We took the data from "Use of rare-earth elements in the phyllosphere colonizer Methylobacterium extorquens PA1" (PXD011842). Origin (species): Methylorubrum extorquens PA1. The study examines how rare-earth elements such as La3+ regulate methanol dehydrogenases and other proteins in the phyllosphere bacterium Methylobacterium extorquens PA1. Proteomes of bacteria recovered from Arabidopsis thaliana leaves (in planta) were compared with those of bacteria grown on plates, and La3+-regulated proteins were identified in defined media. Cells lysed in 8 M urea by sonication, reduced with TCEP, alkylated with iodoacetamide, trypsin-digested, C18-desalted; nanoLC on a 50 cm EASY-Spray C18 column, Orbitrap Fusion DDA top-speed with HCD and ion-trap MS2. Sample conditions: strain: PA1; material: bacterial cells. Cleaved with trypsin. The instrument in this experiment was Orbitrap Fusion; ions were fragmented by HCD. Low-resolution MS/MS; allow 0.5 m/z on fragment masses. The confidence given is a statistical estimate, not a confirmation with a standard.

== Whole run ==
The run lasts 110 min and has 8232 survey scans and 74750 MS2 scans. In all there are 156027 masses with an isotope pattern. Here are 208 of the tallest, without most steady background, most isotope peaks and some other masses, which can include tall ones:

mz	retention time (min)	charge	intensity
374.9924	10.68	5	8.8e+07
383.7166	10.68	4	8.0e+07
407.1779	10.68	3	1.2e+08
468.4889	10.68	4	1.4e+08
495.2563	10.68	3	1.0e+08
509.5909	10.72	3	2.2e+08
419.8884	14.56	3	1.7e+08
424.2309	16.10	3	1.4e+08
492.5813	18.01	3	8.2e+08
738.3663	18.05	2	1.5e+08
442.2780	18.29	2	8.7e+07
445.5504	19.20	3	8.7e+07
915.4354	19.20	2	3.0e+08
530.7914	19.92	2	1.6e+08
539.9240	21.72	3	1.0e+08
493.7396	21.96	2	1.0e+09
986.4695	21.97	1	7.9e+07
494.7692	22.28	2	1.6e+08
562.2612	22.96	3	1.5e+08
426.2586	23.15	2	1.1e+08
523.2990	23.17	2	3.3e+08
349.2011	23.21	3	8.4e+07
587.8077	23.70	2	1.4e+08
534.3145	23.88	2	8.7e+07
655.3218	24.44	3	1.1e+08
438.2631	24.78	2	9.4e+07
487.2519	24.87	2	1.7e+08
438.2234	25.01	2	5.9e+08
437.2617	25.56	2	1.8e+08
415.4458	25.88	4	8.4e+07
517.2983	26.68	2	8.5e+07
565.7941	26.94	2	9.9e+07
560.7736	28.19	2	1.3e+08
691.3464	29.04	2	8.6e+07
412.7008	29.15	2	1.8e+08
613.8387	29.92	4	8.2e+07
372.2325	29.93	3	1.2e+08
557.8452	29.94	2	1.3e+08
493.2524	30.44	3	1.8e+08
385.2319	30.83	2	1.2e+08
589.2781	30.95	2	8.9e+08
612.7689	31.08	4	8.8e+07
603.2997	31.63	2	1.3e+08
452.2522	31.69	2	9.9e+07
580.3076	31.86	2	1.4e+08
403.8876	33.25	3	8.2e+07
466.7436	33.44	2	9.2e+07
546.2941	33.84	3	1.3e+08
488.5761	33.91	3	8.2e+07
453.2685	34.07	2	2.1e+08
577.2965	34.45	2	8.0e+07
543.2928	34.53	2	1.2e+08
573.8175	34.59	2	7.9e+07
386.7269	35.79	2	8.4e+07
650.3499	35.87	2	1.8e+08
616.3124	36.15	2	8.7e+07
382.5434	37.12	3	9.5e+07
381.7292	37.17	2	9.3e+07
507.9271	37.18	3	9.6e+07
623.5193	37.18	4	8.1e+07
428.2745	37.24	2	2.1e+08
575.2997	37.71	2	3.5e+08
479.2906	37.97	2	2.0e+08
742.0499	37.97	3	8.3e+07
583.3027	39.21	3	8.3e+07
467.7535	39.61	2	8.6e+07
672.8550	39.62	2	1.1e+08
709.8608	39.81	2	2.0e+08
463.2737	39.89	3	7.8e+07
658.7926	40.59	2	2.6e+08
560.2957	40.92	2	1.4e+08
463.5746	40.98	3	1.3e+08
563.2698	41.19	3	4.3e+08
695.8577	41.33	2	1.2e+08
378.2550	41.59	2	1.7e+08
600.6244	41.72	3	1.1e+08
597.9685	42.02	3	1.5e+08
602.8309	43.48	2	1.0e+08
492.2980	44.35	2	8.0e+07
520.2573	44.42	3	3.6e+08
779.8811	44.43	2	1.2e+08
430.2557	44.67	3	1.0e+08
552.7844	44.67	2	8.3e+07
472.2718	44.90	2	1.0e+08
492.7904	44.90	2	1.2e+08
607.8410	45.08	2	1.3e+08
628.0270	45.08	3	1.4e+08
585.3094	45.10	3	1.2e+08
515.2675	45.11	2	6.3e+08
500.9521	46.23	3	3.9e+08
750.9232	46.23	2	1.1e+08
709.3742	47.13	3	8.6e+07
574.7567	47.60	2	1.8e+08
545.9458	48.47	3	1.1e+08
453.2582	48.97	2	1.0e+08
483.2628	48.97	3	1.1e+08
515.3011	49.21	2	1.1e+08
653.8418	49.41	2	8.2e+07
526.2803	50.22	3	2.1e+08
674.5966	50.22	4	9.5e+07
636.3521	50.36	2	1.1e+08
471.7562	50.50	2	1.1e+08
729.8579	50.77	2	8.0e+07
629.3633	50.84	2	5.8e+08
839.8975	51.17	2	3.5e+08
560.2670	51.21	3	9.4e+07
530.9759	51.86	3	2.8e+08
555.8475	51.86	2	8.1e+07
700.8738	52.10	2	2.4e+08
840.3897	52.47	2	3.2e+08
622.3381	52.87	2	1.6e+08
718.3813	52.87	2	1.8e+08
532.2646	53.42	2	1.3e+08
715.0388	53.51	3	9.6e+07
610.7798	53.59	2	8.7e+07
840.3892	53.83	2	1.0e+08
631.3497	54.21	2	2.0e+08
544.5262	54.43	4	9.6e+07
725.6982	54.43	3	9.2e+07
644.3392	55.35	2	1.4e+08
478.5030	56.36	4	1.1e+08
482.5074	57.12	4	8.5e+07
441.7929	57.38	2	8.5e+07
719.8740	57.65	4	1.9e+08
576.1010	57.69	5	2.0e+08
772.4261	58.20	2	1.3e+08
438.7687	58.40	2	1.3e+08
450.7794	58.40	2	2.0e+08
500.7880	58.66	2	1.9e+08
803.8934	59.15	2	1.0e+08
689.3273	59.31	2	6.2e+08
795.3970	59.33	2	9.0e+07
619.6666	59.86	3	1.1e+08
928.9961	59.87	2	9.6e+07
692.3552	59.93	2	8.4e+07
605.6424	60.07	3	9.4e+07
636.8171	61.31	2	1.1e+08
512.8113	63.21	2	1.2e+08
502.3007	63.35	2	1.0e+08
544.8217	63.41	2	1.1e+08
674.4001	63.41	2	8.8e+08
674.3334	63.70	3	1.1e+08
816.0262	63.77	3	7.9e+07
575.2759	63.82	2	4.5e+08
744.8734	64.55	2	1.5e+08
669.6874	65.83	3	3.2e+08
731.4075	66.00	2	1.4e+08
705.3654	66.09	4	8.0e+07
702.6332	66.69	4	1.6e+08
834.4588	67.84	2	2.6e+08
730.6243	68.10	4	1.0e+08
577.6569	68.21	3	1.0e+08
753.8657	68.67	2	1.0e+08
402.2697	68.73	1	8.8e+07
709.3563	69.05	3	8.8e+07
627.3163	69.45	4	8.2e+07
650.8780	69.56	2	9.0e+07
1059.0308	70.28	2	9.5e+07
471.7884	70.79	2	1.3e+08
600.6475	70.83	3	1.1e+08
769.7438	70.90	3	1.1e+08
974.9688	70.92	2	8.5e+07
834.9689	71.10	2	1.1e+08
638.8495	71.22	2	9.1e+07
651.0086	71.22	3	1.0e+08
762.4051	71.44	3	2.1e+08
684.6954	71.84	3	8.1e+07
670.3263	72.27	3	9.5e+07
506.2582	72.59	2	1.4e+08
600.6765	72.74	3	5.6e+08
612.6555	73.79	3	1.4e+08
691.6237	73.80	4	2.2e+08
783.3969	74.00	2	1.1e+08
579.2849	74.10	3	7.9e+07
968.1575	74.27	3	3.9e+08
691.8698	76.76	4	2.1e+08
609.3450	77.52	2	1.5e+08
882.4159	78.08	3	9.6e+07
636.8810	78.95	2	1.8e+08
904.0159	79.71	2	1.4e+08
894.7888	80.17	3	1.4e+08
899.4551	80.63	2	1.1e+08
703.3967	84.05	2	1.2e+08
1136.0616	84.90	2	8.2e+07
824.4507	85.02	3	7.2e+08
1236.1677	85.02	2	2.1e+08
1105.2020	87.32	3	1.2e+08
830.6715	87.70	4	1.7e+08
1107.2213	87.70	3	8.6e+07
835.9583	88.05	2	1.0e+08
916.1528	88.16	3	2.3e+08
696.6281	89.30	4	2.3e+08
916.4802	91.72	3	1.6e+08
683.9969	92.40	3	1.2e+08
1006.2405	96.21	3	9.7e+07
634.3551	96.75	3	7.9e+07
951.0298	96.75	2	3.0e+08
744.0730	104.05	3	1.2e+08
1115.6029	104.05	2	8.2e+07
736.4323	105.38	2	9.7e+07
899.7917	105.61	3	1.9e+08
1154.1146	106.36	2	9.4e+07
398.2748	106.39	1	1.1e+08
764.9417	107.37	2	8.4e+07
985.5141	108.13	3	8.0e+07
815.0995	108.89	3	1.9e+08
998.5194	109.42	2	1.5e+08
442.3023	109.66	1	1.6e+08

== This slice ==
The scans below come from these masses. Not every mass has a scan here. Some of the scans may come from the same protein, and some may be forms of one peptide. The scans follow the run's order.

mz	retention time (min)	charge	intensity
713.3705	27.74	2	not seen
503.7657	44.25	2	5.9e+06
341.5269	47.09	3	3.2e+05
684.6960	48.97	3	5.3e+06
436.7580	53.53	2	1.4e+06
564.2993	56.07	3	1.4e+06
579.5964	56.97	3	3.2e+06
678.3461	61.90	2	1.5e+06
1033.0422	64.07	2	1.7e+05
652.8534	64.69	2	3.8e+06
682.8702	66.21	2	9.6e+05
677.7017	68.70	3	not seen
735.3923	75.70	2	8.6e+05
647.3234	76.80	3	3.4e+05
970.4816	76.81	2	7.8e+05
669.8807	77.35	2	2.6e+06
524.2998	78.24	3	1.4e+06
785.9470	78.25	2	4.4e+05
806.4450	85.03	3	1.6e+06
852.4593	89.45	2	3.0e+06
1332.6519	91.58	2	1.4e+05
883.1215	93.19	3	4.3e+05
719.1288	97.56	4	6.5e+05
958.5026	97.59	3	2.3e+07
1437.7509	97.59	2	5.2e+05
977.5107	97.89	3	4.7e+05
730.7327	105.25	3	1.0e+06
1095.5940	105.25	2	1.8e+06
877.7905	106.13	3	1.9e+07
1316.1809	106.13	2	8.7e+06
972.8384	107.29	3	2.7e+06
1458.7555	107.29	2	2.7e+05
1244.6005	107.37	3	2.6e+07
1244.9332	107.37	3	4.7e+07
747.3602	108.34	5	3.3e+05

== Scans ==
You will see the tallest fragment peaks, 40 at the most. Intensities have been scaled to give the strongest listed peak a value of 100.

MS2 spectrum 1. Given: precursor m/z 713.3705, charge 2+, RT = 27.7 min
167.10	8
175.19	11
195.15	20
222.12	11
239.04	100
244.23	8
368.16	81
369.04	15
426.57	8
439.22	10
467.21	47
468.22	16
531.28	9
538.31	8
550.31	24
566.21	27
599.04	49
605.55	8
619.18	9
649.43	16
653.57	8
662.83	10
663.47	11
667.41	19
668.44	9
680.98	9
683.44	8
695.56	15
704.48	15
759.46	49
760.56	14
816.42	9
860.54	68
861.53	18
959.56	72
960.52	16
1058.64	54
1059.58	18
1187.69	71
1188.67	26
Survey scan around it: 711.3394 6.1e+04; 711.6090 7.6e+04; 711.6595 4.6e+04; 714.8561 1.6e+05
Proposed sequence: THEVVTPTSGLER
Confidence: 0.99
Annotation: 239.04 [b2], 368.16 [b3], 959.56 [y9], 1187.69 [y11], 860.54 [y8], 1058.64 [y10], 759.46 [y7], 467.21 [b4], 566.21 [b5], 1188.67 [y11 M+1], 667.41 [b6], 1059.58 [y10 M+1], 861.53 [y8 M+1], 468.22 [b4 M+1], 649.43 [b6-H2O], 960.52 [y9 M+1], 369.04 [b3 M+1], 704.48 [precursor-H2O++], 760.56 [y7 M+1], 175.19 [y1], 222.12 [b2-NH3], 439.22 [a4], 662.83 [y12++], 668.44 [b6 M+1], 538.31 [a5]

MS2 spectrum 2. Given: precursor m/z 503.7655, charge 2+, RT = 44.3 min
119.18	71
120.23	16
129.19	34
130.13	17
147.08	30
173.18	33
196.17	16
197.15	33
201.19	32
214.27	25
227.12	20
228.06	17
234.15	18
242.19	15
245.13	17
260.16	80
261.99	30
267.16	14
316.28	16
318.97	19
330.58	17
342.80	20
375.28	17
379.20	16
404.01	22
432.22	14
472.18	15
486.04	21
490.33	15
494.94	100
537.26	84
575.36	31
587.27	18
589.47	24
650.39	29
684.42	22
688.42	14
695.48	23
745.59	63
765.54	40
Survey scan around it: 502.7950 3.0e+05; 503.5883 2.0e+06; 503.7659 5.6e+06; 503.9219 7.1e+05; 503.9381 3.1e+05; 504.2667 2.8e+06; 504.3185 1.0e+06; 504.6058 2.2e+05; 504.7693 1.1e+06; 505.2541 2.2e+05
Proposed sequence: TC(cam)GLTVDLK
Confidence: 0.99
Annotation: 494.94 [precursor-H2O++], 260.16 [y2], 745.59 [y7], 129.19 [y1-H2O], 575.36 [y5], 147.08 [y1], 261.99 [b2], 318.97 [b3], 234.15 [a2], 375.28 [y3], 242.19 [y2-H2O], 432.22 [b4], 688.42 [y6]

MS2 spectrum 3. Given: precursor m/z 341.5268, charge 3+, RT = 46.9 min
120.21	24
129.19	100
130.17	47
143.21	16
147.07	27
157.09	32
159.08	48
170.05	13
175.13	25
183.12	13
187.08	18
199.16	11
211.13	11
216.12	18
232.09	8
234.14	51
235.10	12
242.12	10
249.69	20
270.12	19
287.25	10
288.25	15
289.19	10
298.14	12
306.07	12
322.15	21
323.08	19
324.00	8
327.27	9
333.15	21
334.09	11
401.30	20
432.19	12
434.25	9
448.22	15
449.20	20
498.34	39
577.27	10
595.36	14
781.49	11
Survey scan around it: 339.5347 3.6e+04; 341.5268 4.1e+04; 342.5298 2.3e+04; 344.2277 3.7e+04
Proposed sequence: IKWFDVSK
Confidence: 0.95
Annotation: 129.19 [y1-H2O], 234.14 [y2], 159.08 [W immonium], 147.07 [y1], 120.21 [F immonium], 333.15 [y3], 288.25 [b4++], 448.22 [y4], 595.36 [y5], 298.14 [y5++], 781.49 [y6], 577.27 [y5-H2O], 242.12 [b2]

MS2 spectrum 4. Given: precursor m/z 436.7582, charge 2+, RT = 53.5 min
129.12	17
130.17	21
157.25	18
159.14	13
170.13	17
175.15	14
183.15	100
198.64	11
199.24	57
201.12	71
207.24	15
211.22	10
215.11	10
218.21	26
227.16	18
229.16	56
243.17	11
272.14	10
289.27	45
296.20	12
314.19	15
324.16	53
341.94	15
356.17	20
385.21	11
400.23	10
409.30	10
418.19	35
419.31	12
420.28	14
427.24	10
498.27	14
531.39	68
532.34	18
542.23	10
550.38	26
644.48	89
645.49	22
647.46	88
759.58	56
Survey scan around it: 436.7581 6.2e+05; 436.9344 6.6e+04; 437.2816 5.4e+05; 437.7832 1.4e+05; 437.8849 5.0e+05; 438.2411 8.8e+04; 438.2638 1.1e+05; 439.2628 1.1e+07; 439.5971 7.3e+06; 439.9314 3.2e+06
Proposed sequence: LDLLEAAK
Confidence: 0.99
Annotation: 644.48 [y6], 201.12 [a2], 531.39 [y5], 759.58 [y7], 229.16 [b2], 324.16 [b3-H2O], 289.27 [y3], 418.19 [y4], 218.21 [y2], 645.49 [y6 M+1], 130.17 [y1-NH3], 532.34 [y5 M+1], 129.12 [y1-H2O], 314.19 [a3], 419.31 [y4 M+1], 211.22 [b2-H2O]

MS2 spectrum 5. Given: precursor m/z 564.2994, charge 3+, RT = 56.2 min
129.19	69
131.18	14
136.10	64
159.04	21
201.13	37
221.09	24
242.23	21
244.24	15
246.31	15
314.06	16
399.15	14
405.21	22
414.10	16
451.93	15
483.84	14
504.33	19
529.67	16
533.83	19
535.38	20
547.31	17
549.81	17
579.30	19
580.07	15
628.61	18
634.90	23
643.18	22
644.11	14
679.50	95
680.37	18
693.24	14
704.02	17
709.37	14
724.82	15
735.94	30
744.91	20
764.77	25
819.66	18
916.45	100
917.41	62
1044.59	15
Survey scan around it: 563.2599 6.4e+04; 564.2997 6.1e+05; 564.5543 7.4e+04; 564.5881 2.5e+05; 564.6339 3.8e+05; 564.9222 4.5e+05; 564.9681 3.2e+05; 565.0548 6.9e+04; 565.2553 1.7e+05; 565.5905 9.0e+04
Proposed sequence: YGIAELKPGEEVMVR
Confidence: 0.99
Annotation: 916.45 [y8], 679.50 [y12++], 136.10 [Y immonium], 917.41 [y8 M+1], 735.94 [y13++], 764.77 [y14++], 221.09 [b2], 634.90 [b12-H2O++ or y11-H2O++], 405.21 [y3 or b4], 504.33 [y4], 579.30 [y10++], 529.67 [b10++], 1044.59 [y9], 709.37 [b13++]

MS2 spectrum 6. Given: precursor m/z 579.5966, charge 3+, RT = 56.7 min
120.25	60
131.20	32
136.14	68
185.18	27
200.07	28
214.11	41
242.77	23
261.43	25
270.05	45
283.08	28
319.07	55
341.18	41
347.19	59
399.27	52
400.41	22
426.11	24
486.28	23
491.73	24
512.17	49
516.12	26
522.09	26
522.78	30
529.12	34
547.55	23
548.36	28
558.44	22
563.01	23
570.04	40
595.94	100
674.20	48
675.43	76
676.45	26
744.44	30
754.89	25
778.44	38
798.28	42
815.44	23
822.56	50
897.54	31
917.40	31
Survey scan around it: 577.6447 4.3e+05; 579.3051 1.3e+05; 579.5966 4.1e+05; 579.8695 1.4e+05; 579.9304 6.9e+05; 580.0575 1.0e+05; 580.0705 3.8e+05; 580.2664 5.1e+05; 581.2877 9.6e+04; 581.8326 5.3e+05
Proposed sequence: no reliable match

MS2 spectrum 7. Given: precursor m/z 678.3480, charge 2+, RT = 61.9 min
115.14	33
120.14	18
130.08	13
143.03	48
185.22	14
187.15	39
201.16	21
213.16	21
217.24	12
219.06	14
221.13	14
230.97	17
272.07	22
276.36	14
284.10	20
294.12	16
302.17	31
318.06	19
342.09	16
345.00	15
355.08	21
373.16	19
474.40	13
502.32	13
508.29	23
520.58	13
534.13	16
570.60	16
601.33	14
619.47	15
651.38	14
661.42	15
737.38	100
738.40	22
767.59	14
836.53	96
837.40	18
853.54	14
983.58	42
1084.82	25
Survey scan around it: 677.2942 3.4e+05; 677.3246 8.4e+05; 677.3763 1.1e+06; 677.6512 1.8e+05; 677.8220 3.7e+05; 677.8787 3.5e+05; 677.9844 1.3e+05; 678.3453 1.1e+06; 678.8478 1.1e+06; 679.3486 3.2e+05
Proposed sequence: AAETFVTQDVFK
Confidence: 0.99
Annotation: 737.38 [y6], 836.53 [y7], 143.03 [b2], 983.58 [y8], 115.14 [a2], 508.29 [y4], 738.40 [y6 M+1], 272.07 [b3], 355.08 [b4-H2O], 373.16 [b4], 837.40 [y7 M+1], 120.14 [F immonium], 294.12 [y2], 601.33 [b6-H2O], 502.32 [b5-H2O], 130.08 [y1-NH3]

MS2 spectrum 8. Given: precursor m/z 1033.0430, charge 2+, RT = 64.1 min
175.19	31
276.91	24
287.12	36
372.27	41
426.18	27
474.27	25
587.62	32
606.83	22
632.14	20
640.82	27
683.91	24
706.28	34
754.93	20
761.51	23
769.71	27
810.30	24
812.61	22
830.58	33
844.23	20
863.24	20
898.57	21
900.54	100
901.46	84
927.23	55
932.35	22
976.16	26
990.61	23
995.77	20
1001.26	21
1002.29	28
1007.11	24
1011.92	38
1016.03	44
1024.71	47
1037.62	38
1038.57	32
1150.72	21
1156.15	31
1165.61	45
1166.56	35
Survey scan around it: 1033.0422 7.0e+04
Proposed sequence: VLSLDQSTALHPSELPMAR
Confidence: 0.99
Annotation: 900.54 [y8], 927.23 [y17++], 1165.61 [b11], 1037.62 [y9], 1166.56 [b11 M+1], 1038.57 [y9 M+1], 175.19 [y1], 769.71 [y14++], 474.27 [y4], 1150.72 [y10], 898.57 [b9-NH3], 632.14 [b12++]

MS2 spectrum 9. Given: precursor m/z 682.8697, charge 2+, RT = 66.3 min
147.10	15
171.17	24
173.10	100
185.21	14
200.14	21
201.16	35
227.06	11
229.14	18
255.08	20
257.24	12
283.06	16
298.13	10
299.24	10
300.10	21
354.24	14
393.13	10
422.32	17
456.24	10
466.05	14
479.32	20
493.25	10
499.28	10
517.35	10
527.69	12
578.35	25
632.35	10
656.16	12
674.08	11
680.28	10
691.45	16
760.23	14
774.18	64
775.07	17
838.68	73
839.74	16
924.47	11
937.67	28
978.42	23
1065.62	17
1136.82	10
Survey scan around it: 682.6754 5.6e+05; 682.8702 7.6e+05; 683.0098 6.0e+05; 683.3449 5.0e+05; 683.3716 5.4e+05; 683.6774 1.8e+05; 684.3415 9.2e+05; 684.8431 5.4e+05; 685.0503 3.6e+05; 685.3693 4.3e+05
Proposed sequence: GNGAQVFIVGGFAK
Confidence: 0.99
Annotation: 838.68 [y8], 201.16 [a3], 937.67 [y9], 578.35 [y6], 300.10 [b4], 200.14 [y2-H2O], 479.32 [y5], 229.14 [b3], 1065.62 [y10], 422.32 [y4], 839.74 [y8 M+1], 691.45 [y7], 283.06 [b4-NH3], 147.10 [y1], 674.08 [precursor-H2O++], 499.28 [a6], 1136.82 [y11]

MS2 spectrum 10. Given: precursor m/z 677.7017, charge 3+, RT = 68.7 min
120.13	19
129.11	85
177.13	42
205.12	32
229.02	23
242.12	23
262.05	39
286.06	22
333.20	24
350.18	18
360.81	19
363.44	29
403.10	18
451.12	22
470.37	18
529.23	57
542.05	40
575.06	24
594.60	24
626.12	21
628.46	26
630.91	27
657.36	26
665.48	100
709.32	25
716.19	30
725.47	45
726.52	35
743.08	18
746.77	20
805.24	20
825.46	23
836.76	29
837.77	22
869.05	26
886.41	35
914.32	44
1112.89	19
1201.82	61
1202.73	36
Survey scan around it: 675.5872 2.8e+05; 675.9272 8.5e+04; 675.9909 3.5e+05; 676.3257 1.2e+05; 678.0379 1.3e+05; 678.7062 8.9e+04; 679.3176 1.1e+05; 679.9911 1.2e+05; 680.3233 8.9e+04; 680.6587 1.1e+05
Proposed sequence: GFGVEVIKPYDTPVGSPIR
Confidence: 0.90
Annotation: 665.48 [y12++], 1201.82 [y11], 529.23 [y5], 725.47 [y7], 914.32 [y17++], 177.13 [a2], 262.05 [b3], 1202.73 [y11 M+1], 205.12 [b2], 363.44 [y7++], 628.46 [y6], 333.20 [a4], 594.60 [b11-H2O++], 120.13 [F immonium], 743.08 [b14-H2O++]

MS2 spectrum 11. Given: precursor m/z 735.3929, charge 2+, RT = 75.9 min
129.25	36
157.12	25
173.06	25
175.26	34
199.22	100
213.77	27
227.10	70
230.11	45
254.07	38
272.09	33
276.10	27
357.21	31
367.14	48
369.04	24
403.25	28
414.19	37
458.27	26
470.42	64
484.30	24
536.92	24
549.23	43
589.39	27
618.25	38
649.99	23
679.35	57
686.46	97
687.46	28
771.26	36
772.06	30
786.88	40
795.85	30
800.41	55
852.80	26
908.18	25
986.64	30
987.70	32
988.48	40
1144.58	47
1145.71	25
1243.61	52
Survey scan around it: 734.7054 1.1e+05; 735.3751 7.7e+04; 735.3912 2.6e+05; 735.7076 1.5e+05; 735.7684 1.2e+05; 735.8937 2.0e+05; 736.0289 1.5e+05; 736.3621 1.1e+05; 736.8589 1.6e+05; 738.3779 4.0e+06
Proposed sequence: LIVSAWNPADLDR
Confidence: 0.99
Annotation: 199.22 [a2], 686.46 [y6], 227.10 [b2], 800.41 [y7], 1243.61 [y11], 1144.58 [y10], 175.26 [y1], 986.64 [y8], 403.25 [y3], 687.46 [y6 M+1], 589.39 [y5], 1145.71 [y10 M+1], 157.12 [y1-H2O], 484.30 [b5]

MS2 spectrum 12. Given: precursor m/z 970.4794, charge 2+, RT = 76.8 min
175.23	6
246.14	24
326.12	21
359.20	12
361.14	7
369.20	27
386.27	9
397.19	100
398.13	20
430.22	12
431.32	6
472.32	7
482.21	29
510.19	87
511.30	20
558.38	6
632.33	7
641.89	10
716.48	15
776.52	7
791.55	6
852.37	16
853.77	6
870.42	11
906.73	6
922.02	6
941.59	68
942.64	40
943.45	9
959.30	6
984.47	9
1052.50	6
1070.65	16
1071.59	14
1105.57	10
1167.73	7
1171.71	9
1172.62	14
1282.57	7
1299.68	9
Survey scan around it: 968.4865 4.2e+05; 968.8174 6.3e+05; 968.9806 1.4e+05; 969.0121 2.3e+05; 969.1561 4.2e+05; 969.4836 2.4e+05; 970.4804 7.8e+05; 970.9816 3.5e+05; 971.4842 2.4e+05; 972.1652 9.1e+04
Proposed sequence: (pyro)-QVDAIMQTEPQSAQAIAR
Confidence: 0.99
Annotation: 397.19 [b4], 510.19 [b5], 941.59 [y9], 942.64 [y9 M+1], 482.21 [a5], 369.20 [a4], 246.14 [y2], 326.12 [b3], 398.13 [b4 M+1], 511.30 [b5 M+1], 1070.65 [y10], 852.37 [b8-H2O], 716.48 [y7], 1071.59 [y10 M+1], 359.20 [y3], 430.22 [y4], 870.42 [b8], 1171.71 [y11], 1299.68 [y12], 1282.57 [y12-NH3], 175.23 [y1], 558.38 [y5], 1052.50 [y10-H2O]

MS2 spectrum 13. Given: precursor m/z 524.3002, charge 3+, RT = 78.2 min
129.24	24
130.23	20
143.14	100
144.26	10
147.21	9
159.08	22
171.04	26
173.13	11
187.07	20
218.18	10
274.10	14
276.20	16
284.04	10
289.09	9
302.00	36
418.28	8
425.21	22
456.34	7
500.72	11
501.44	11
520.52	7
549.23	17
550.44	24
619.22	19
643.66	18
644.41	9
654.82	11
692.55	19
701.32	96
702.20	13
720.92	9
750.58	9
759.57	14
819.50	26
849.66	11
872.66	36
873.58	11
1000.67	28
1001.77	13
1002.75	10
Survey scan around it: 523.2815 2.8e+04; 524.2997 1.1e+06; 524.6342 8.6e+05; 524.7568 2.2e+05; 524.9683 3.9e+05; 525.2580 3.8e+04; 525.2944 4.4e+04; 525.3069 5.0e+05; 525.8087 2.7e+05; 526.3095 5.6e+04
Relative to scan 4, this peptide measures about 698.38 Da heavier. Shared peaks include scan 4's y2, y3, y4 and y7.
Proposed sequence: AVDWVKLDLLEAAK
Confidence: 0.99
Annotation: 143.14 [a2], 701.32 [y12++], 872.66 [y8], 1000.67 [y9], 171.04 [b2], 550.44 [y10++], 129.24 [y1-H2O], 159.08 [W immonium], 643.66 [y11++], 759.57 [y7], 1001.77 [y9 M+1], 873.58 [y8 M+1], 500.72 [y9++ or y13+++], 218.18 [y2], 289.09 [y3], 750.58 [y13++], 147.21 [y1], 418.28 [y4]

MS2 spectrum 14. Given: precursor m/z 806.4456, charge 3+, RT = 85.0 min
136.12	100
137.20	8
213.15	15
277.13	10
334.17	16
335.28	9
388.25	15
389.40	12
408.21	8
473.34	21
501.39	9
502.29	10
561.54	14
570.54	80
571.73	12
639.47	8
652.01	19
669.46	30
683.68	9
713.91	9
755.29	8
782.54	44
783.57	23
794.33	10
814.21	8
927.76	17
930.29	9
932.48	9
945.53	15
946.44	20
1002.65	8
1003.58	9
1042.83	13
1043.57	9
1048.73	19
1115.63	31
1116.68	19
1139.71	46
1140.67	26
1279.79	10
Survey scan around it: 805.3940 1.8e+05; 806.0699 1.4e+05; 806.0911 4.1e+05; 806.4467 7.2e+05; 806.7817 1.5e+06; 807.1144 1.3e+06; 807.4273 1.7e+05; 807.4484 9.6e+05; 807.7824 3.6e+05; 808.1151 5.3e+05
Proposed sequence: ARDVNLIYLGYPDLNQALLQK
Confidence: 0.99
Annotation: 136.12 [Y immonium], 570.54 [y10++], 1139.71 [y10], 782.54 [b7], 1115.63 [b10], 669.46 [b6], 1140.67 [y10 M+1], 783.57 [b7 M+1], 473.34 [b8++], 1116.68 [b10 M+1], 652.01 [y11++], 927.76 [y8], 388.25 [y3], 945.53 [b8], 561.54 [y10-H2O++], 1042.83 [y9], 501.39 [y4], 408.21 [y7++]

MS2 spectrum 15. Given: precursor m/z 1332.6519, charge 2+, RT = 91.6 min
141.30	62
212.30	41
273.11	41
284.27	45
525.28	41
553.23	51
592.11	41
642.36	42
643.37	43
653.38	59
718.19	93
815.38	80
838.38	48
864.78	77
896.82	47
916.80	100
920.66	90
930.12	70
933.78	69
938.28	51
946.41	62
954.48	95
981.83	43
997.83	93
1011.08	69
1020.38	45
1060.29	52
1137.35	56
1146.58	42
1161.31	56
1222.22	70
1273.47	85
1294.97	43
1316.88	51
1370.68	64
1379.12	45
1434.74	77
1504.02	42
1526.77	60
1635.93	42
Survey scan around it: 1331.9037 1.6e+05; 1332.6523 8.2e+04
Proposed sequence: unidentified

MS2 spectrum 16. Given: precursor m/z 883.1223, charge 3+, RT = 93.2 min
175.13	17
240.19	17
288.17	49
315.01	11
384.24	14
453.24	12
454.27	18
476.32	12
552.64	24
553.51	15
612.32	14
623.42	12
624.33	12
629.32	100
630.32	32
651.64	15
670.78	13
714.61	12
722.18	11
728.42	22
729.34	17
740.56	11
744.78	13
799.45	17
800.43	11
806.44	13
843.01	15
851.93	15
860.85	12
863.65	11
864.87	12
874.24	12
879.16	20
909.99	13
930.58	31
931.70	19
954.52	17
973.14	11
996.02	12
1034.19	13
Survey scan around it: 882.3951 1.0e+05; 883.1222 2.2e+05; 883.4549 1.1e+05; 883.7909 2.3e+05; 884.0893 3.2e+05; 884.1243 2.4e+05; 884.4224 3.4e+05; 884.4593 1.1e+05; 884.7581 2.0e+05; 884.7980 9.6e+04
Proposed sequence: GVTVNVVAPGYIATEM(ox)VMAVPEDIR
Confidence: 0.85
Competing matches: GVTVNVVAPGYIATEMVM(ox)AVPEDIR - 0.05
Annotation under the best match: 629.32 [y5], 288.17 [y2], 630.32 [y5 M+1], 930.58 [y8], 728.42 [y6], 931.70 [y8 M+1], 454.27 [b5-NH3], 954.52 [y17++], 799.45 [y7], 175.13 [y1], 240.19 [b3-H2O], 612.32 [y5-NH3 or b13-H2O++], 453.24 [b5-H2O], 800.43 [y7 M+1], 740.56 [b8]

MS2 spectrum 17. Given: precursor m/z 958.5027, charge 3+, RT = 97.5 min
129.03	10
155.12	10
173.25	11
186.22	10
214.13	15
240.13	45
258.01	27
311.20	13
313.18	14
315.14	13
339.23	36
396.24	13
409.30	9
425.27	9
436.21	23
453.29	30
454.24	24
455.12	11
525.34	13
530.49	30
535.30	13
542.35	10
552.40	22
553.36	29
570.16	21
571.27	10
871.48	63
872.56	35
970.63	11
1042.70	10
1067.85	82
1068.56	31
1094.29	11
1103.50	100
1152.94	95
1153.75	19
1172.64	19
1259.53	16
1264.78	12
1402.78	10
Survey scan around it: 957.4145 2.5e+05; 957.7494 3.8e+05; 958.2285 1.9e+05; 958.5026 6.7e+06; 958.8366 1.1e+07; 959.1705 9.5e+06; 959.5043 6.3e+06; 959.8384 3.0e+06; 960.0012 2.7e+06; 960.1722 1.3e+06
Proposed sequence: GVTVNVVAPGYIATEMVMAVPEDIRNK
Confidence: 0.90
Annotation: 1103.50 [y20++], 1152.94 [y21++], 1067.85 [y19++], 871.48 [y7], 240.13 [b3-H2O], 339.23 [b4-H2O], 872.56 [y7 M+1], 530.49 [y4], 453.29 [b5-H2O], 553.36 [b6-NH3], 258.01 [b3], 436.21 [y7++], 552.40 [b6-H2O], 570.16 [b6], 1172.64 [y10], 1259.53 [y23++], 1094.29 [y20-H2O++], 970.63 [y8], 129.03 [a2 or y1-H2O], 571.27 [b6 M+1], 542.35 [a6], 1402.78 [y12]

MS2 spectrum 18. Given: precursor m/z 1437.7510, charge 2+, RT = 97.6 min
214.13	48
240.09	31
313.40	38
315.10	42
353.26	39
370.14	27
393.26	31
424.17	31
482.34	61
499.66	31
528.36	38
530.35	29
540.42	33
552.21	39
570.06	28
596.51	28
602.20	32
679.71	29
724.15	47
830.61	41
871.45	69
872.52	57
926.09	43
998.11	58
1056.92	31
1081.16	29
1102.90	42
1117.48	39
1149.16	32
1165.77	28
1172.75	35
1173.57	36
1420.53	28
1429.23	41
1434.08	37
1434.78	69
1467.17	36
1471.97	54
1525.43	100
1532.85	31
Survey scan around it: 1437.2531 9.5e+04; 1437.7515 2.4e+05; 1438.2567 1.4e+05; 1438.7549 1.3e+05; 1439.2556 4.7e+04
Proposed sequence: GVTVNVVAPGYIATEMVMAVPEDIRNK picked at isotope +1
Confidence: 0.60
Annotation: 871.45 [y7], 1471.97 [b15], 1429.23 [precursor-NH3++], 1172.75 [y10], 240.09 [b3-H2O], 530.35 [y4]

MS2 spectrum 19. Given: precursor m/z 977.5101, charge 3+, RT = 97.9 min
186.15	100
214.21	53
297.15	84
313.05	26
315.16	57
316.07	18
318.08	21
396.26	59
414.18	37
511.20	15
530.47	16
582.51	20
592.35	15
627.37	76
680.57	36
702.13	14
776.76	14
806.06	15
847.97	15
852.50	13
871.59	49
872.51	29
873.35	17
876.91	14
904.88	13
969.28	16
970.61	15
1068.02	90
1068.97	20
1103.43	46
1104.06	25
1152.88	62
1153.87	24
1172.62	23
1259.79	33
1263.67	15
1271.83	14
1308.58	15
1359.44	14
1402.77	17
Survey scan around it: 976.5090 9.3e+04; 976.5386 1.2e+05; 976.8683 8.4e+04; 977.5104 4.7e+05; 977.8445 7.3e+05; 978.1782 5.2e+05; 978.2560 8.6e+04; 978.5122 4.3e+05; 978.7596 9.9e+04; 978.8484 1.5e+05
Against scan 17, the neutral mass is about 57.02 Da heavier. Shared peaks include scan 17's y4, y7, y8, y10, y12, y19++, y20++ and y21++. Moved by the same mass: that scan's b3 to 315.16, b6 to 627.37.
Proposed sequence: (cam)-GVTVNVVAPGYIATEMVMAVPEDIRNK
Confidence: 0.70
Annotation: 186.15 [a2], 1068.02 [y19++], 297.15 [b3-H2O], 627.37 [b6], 1152.88 [y21++], 396.26 [b4-H2O], 315.16 [b3], 214.21 [b2], 871.59 [y7], 1103.43 [y20++], 414.18 [b4], 872.51 [y7 M+1], 1172.62 [y10], 1402.77 [y12], 530.47 [y4], 1308.58 [y24++], 511.20 [b5-NH3 or y13+++], 970.61 [y8], 1359.44 [y25++], 1271.83 [y11], 702.13 [y12++], 852.50 [y15++]

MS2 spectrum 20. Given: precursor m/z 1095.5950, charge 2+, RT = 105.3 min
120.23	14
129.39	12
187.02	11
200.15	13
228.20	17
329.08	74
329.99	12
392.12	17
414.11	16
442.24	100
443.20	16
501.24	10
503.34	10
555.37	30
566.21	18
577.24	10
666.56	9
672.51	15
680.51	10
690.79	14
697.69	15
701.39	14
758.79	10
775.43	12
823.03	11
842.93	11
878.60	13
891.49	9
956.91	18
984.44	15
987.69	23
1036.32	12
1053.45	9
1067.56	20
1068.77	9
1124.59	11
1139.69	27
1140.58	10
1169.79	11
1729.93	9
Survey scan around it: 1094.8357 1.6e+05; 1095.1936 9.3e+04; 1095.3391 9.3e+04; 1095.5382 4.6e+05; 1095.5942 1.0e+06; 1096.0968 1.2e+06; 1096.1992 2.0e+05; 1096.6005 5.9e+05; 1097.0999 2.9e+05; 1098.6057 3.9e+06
Compared with scan 14, the neutral mass is about 227.14 Da lighter. Shared peaks include scan 14's y4 and y10. Shifted by that mass: that scan's b6 to 442.24 (b4 here), b7 to 555.37 (b5 here).
Proposed sequence: DVNLIYLGYPDLNQALLQK
Confidence: 0.90
Annotation: 442.24 [b4], 329.08 [b3], 555.37 [b5], 1139.69 [y10], 443.20 [b4 M+1], 414.11 [a4], 701.39 [b6-NH3], 187.02 [a2], 1140.58 [y10 M+1], 680.51 [y12++], 501.24 [y4]

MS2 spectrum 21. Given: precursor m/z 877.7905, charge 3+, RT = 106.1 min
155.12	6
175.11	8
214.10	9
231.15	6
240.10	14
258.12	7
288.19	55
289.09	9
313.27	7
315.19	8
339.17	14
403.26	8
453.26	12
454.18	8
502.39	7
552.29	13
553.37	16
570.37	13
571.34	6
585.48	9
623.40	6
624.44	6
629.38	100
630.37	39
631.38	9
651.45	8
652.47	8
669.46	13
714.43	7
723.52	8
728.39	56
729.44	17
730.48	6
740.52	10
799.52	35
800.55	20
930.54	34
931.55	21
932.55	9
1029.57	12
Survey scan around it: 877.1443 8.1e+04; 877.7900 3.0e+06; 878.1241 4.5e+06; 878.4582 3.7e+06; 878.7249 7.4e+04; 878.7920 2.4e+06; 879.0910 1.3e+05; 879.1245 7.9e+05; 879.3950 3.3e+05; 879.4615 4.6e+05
Relative to scan 16, the neutral mass is about 16.00 Da lighter. Shared peaks include scan 16's b8, y1, y2, y5, y6, y7 and y8.
Proposed sequence: GVTVNVVAPGYIATEMVMAVPEDIR
Confidence: 0.99
Annotation: 629.38 [y5], 728.39 [y6], 288.19 [y2], 630.37 [y5 M+1], 799.52 [y7], 930.54 [y8], 931.55 [y8 M+1], 800.55 [y7 M+1], 729.44 [y6 M+1], 553.37 [b6-NH3], 240.10 [b3-H2O], 339.17 [b4-H2O], 669.46 [b7], 552.29 [b6-H2O], 570.37 [b6], 1029.57 [y9], 453.26 [b5-H2O], 740.52 [b8], 315.19 [y5++], 403.26 [y3], 175.11 [y1], 652.47 [b7-NH3], 651.45 [b7-H2O], 258.12 [b3], 571.34 [b6 M+1]

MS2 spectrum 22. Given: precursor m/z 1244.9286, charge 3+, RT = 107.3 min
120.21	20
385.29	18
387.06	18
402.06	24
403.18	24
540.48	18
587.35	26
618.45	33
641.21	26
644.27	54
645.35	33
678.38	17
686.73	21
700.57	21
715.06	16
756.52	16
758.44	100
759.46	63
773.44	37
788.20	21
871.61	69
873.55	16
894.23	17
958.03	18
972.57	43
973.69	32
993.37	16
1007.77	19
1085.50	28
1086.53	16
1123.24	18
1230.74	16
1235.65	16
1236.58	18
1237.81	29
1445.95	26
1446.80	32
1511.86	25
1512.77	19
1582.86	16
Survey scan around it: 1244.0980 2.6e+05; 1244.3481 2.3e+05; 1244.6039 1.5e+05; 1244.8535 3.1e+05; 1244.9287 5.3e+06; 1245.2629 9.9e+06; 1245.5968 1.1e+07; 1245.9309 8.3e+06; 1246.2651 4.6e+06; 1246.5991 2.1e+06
Proposed sequence: LGEADEIAHAVEYLASDEAGFVN(deam)GSTLTINGGQHFV
Confidence: 0.65
Competing matches: LGEADEIAHAVEYLASDEAGFVNGSTLTIN(deam)GGQHFV - 0.05
Annotation under the best match: 758.44 [y7], 871.61 [y8], 759.46 [y7 M+1], 644.27 [y6], 972.57 [y9], 618.45 [b12++], 973.69 [y9 M+1], 1085.50 [y10], 1445.95 [y14], 587.35 [y5], 1511.86 [b14], 402.06 [y3], 120.21 [F immonium], 1512.77 [b14 M+1], 1007.77 [b10], 1582.86 [b15], 1230.74 [b24++], 993.37 [b19++], 756.52 [b14++], 1086.53 [y10 M+1], 1235.65 [b12]

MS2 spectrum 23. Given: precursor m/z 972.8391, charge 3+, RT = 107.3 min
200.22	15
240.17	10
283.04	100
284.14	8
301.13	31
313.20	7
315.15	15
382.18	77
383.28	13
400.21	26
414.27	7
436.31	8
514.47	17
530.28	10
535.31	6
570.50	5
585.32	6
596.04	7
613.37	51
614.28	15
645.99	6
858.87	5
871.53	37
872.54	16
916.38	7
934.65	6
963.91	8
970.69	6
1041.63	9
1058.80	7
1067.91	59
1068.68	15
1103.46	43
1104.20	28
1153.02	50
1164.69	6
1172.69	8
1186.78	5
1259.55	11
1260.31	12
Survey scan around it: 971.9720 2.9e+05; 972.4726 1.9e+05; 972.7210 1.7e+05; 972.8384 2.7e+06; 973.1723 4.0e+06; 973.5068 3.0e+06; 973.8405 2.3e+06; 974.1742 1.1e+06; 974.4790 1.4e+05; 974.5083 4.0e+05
Proposed sequence: (carb)-GVTVNVVAPGYIATEMVMAVPEDIRNK
Confidence: 0.40
Annotation: 382.18 [b4-H2O], 1067.91 [y19++], 613.37 [b6], 1153.02 [y21++], 1103.46 [y20++], 871.53 [y7], 301.13 [b3], 400.21 [b4], 514.47 [b5], 872.54 [y7 M+1], 614.28 [b6 M+1], 200.22 [b2], 383.28 [b4-H2O M+1], 1259.55 [y23++], 530.28 [y4], 1041.63 [y9], 1172.69 [y10], 436.31 [y7++], 1058.80 [y19-H2O++], 585.32 [a6], 970.69 [y8]

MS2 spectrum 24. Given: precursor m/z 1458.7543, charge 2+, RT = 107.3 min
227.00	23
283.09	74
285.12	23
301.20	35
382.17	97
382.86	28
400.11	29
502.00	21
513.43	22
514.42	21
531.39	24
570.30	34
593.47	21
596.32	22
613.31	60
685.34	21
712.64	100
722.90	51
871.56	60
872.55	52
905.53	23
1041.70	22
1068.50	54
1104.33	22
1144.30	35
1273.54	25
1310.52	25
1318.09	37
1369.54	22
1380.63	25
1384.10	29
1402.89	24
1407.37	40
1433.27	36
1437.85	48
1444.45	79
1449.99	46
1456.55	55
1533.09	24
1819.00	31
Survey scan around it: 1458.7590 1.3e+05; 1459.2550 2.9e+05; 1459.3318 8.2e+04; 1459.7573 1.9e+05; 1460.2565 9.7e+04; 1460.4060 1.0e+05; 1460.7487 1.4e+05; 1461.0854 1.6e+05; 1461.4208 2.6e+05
Proposed sequence: (carb)-GVTVNVVAPGYIATEMVMAVPEDIRNK
Confidence: 0.40
Annotation: 712.64 [b7], 382.17 [b4-H2O], 283.09 [b3-H2O], 871.56 [y7], 613.31 [b6], 1449.99 [precursor-H2O++], 301.20 [b3], 400.11 [b4], 1402.89 [y12], 1041.70 [y9], 596.32 [b6-NH3], 513.43 [y4-NH3]

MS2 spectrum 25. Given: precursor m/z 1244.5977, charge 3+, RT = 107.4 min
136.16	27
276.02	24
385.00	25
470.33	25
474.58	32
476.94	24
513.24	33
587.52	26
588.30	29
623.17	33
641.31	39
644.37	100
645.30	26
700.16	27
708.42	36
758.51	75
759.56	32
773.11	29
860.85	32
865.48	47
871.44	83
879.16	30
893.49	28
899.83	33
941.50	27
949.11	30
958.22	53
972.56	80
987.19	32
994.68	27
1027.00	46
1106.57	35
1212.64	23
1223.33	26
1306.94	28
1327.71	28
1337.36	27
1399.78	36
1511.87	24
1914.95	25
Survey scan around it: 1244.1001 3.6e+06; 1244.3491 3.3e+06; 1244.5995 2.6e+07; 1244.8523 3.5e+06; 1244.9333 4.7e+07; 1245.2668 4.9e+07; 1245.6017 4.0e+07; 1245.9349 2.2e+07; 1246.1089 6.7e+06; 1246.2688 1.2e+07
Proposed sequence: LGEADEIAHAVEYLASDEAGFVNGSTLTINGGQHFV
Confidence: 0.60
Annotation: 644.37 [y6], 871.44 [y8], 972.56 [y9], 758.51 [y7], 1106.57 [b11], 759.56 [y7 M+1], 136.16 [Y immonium], 700.16 [b13++], 645.30 [y6 M+1], 587.52 [y5], 1511.87 [b14]

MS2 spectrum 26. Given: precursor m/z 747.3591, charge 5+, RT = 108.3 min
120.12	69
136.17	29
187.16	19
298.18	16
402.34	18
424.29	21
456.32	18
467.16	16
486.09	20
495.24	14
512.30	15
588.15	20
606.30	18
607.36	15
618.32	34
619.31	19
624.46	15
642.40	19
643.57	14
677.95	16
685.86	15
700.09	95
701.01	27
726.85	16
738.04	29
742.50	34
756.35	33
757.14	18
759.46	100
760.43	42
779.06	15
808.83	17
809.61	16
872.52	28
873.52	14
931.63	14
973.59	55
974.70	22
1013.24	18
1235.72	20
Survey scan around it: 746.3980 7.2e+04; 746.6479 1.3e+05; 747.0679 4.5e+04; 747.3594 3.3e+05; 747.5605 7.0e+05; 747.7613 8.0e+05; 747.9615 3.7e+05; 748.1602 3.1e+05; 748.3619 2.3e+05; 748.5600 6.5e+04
Proposed sequence: LGEADEIAHAVEYLASDEAGFVNGSTLTIN(deam)GGQHFV
Confidence: 0.70
Competing matches: LGEADEIAHAVEYLASDEAGFVNGSTLTINGGQ(deam)HFV - 0.15
Annotation under the best match: 759.46 [y7], 700.09 [b13++], 120.12 [F immonium], 973.59 [y9], 760.43 [y7 M+1], 618.32 [b12++], 756.35 [b14++], 136.17 [Y immonium], 872.52 [y8], 974.70 [y9 M+1], 1235.72 [b12], 402.34 [y3], 512.30 [y4-H2O], 873.52 [y8 M+1]

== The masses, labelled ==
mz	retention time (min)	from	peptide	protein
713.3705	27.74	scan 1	THEVVTPTSGLER	Cold-shock protein (A0A1S1NZY6)
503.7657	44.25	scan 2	TC(cam)GLTVDLK	ABC transporter substrate-binding protein (A0A1S1P7X0)
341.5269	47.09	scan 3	IKWFDVSK	Cold-shock protein (A0A1S1NZY6)
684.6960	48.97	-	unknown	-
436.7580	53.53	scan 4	LDLLEAAK	ABC transporter substrate-binding protein (A0A1S1P7X0)
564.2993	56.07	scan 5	YGIAELKPGEEVMVR	Cold-shock protein (A0A1S1NZY6)
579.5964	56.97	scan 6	unknown	-
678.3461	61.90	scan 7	AAETFVTQDVFK	ABC transporter substrate-binding protein (A0A1S1P7X0)
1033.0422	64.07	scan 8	VLSLDQSTALHPSELPMAR	Cold-shock protein (A0A1S1NZY6)
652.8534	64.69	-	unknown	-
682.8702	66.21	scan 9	GNGAQVFIVGGFAK	ABC transporter substrate-binding protein (A0A1S1P7X0)
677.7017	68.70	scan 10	GFGVEVIKPYDTPVGSPIR	ABC transporter substrate-binding protein (A0A1S1P7X0)
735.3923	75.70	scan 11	LIVSAWNPADLDR	thyA
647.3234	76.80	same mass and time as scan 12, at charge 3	(pyro)-QVDAIMQTEPQSAQAIAR	ABC transporter substrate-binding protein (A0A1S1P7X0)
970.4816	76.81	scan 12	(pyro)-QVDAIMQTEPQSAQAIAR	ABC transporter substrate-binding protein (A0A1S1P7X0)
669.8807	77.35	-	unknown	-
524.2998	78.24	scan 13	AVDWVKLDLLEAAK	ABC transporter substrate-binding protein (A0A1S1P7X0)
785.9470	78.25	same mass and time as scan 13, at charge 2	AVDWVKLDLLEAAK	ABC transporter substrate-binding protein (A0A1S1P7X0)
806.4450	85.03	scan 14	ARDVNLIYLGYPDLNQALLQK	ABC transporter substrate-binding protein (A0A1S1P7X0)
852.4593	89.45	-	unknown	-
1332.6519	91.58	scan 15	unknown	-
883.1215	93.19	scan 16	GVTVNVVAPGYIATEM(ox)VMAVPEDIR (site uncertain)	phbB
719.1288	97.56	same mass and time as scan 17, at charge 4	GVTVNVVAPGYIATEMVMAVPEDIRNK	phbB
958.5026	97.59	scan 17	GVTVNVVAPGYIATEMVMAVPEDIRNK	phbB
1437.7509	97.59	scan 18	GVTVNVVAPGYIATEMVMAVPEDIRNK picked at isotope +1 (uncertain)	phbB, if the peptide is right
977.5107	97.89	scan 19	(cam)-GVTVNVVAPGYIATEMVMAVPEDIRNK (uncertain)	phbB, if the peptide is right
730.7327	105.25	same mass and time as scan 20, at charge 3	DVNLIYLGYPDLNQALLQK	ABC transporter substrate-binding protein (A0A1S1P7X0)
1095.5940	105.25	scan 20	DVNLIYLGYPDLNQALLQK	ABC transporter substrate-binding protein (A0A1S1P7X0)
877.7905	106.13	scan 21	GVTVNVVAPGYIATEMVMAVPEDIR	phbB
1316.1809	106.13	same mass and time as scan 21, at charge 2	GVTVNVVAPGYIATEMVMAVPEDIR	phbB
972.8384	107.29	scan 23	(carb)-GVTVNVVAPGYIATEMVMAVPEDIRNK (only a guess)	phbB, if the peptide is right
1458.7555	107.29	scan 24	(carb)-GVTVNVVAPGYIATEMVMAVPEDIRNK (only a guess)	phbB, if the peptide is right
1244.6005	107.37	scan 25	LGEADEIAHAVEYLASDEAGFVNGSTLTINGGQHFV (uncertain)	phbB, if the peptide is right
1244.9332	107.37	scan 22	LGEADEIAHAVEYLASDEAGFVN(deam)GSTLTINGGQHFV (uncertain)	phbB, if the peptide is right
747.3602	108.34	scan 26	LGEADEIAHAVEYLASDEAGFVNGSTLTIN(deam)GGQHFV (site uncertain)	phbB

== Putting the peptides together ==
- Scans 1, 3, 5 and 8: 4 peptides of Cold-shock protein (BK022_25445, A0A1S1NZY6, Methylorubrum extorquens). These scans cover residues 41-48, 99-130 and 164-178 of its 202 residues.
- Scans 2, 4, 7, 9, 10, 12, 13, 14 and 20: 9 peptides of ABC transporter substrate-binding protein (BK022_06645, A0A1S1P7X0, Methylorubrum extorquens). These scans cover residues 56-64, 96-109, 156-213, 249-260 and 307-320 of its 326 residues.
- Scans 16, 17, 21 and 26: 3 peptides of Acetoacetyl-CoA reductase (phbB, A0A1S1P0X8, Methylorubrum extorquens). These scans cover residues 171-197 and 207-242 of its 242 residues. Scans 18, 19, 22, 23, 24 and 25 may belong here too.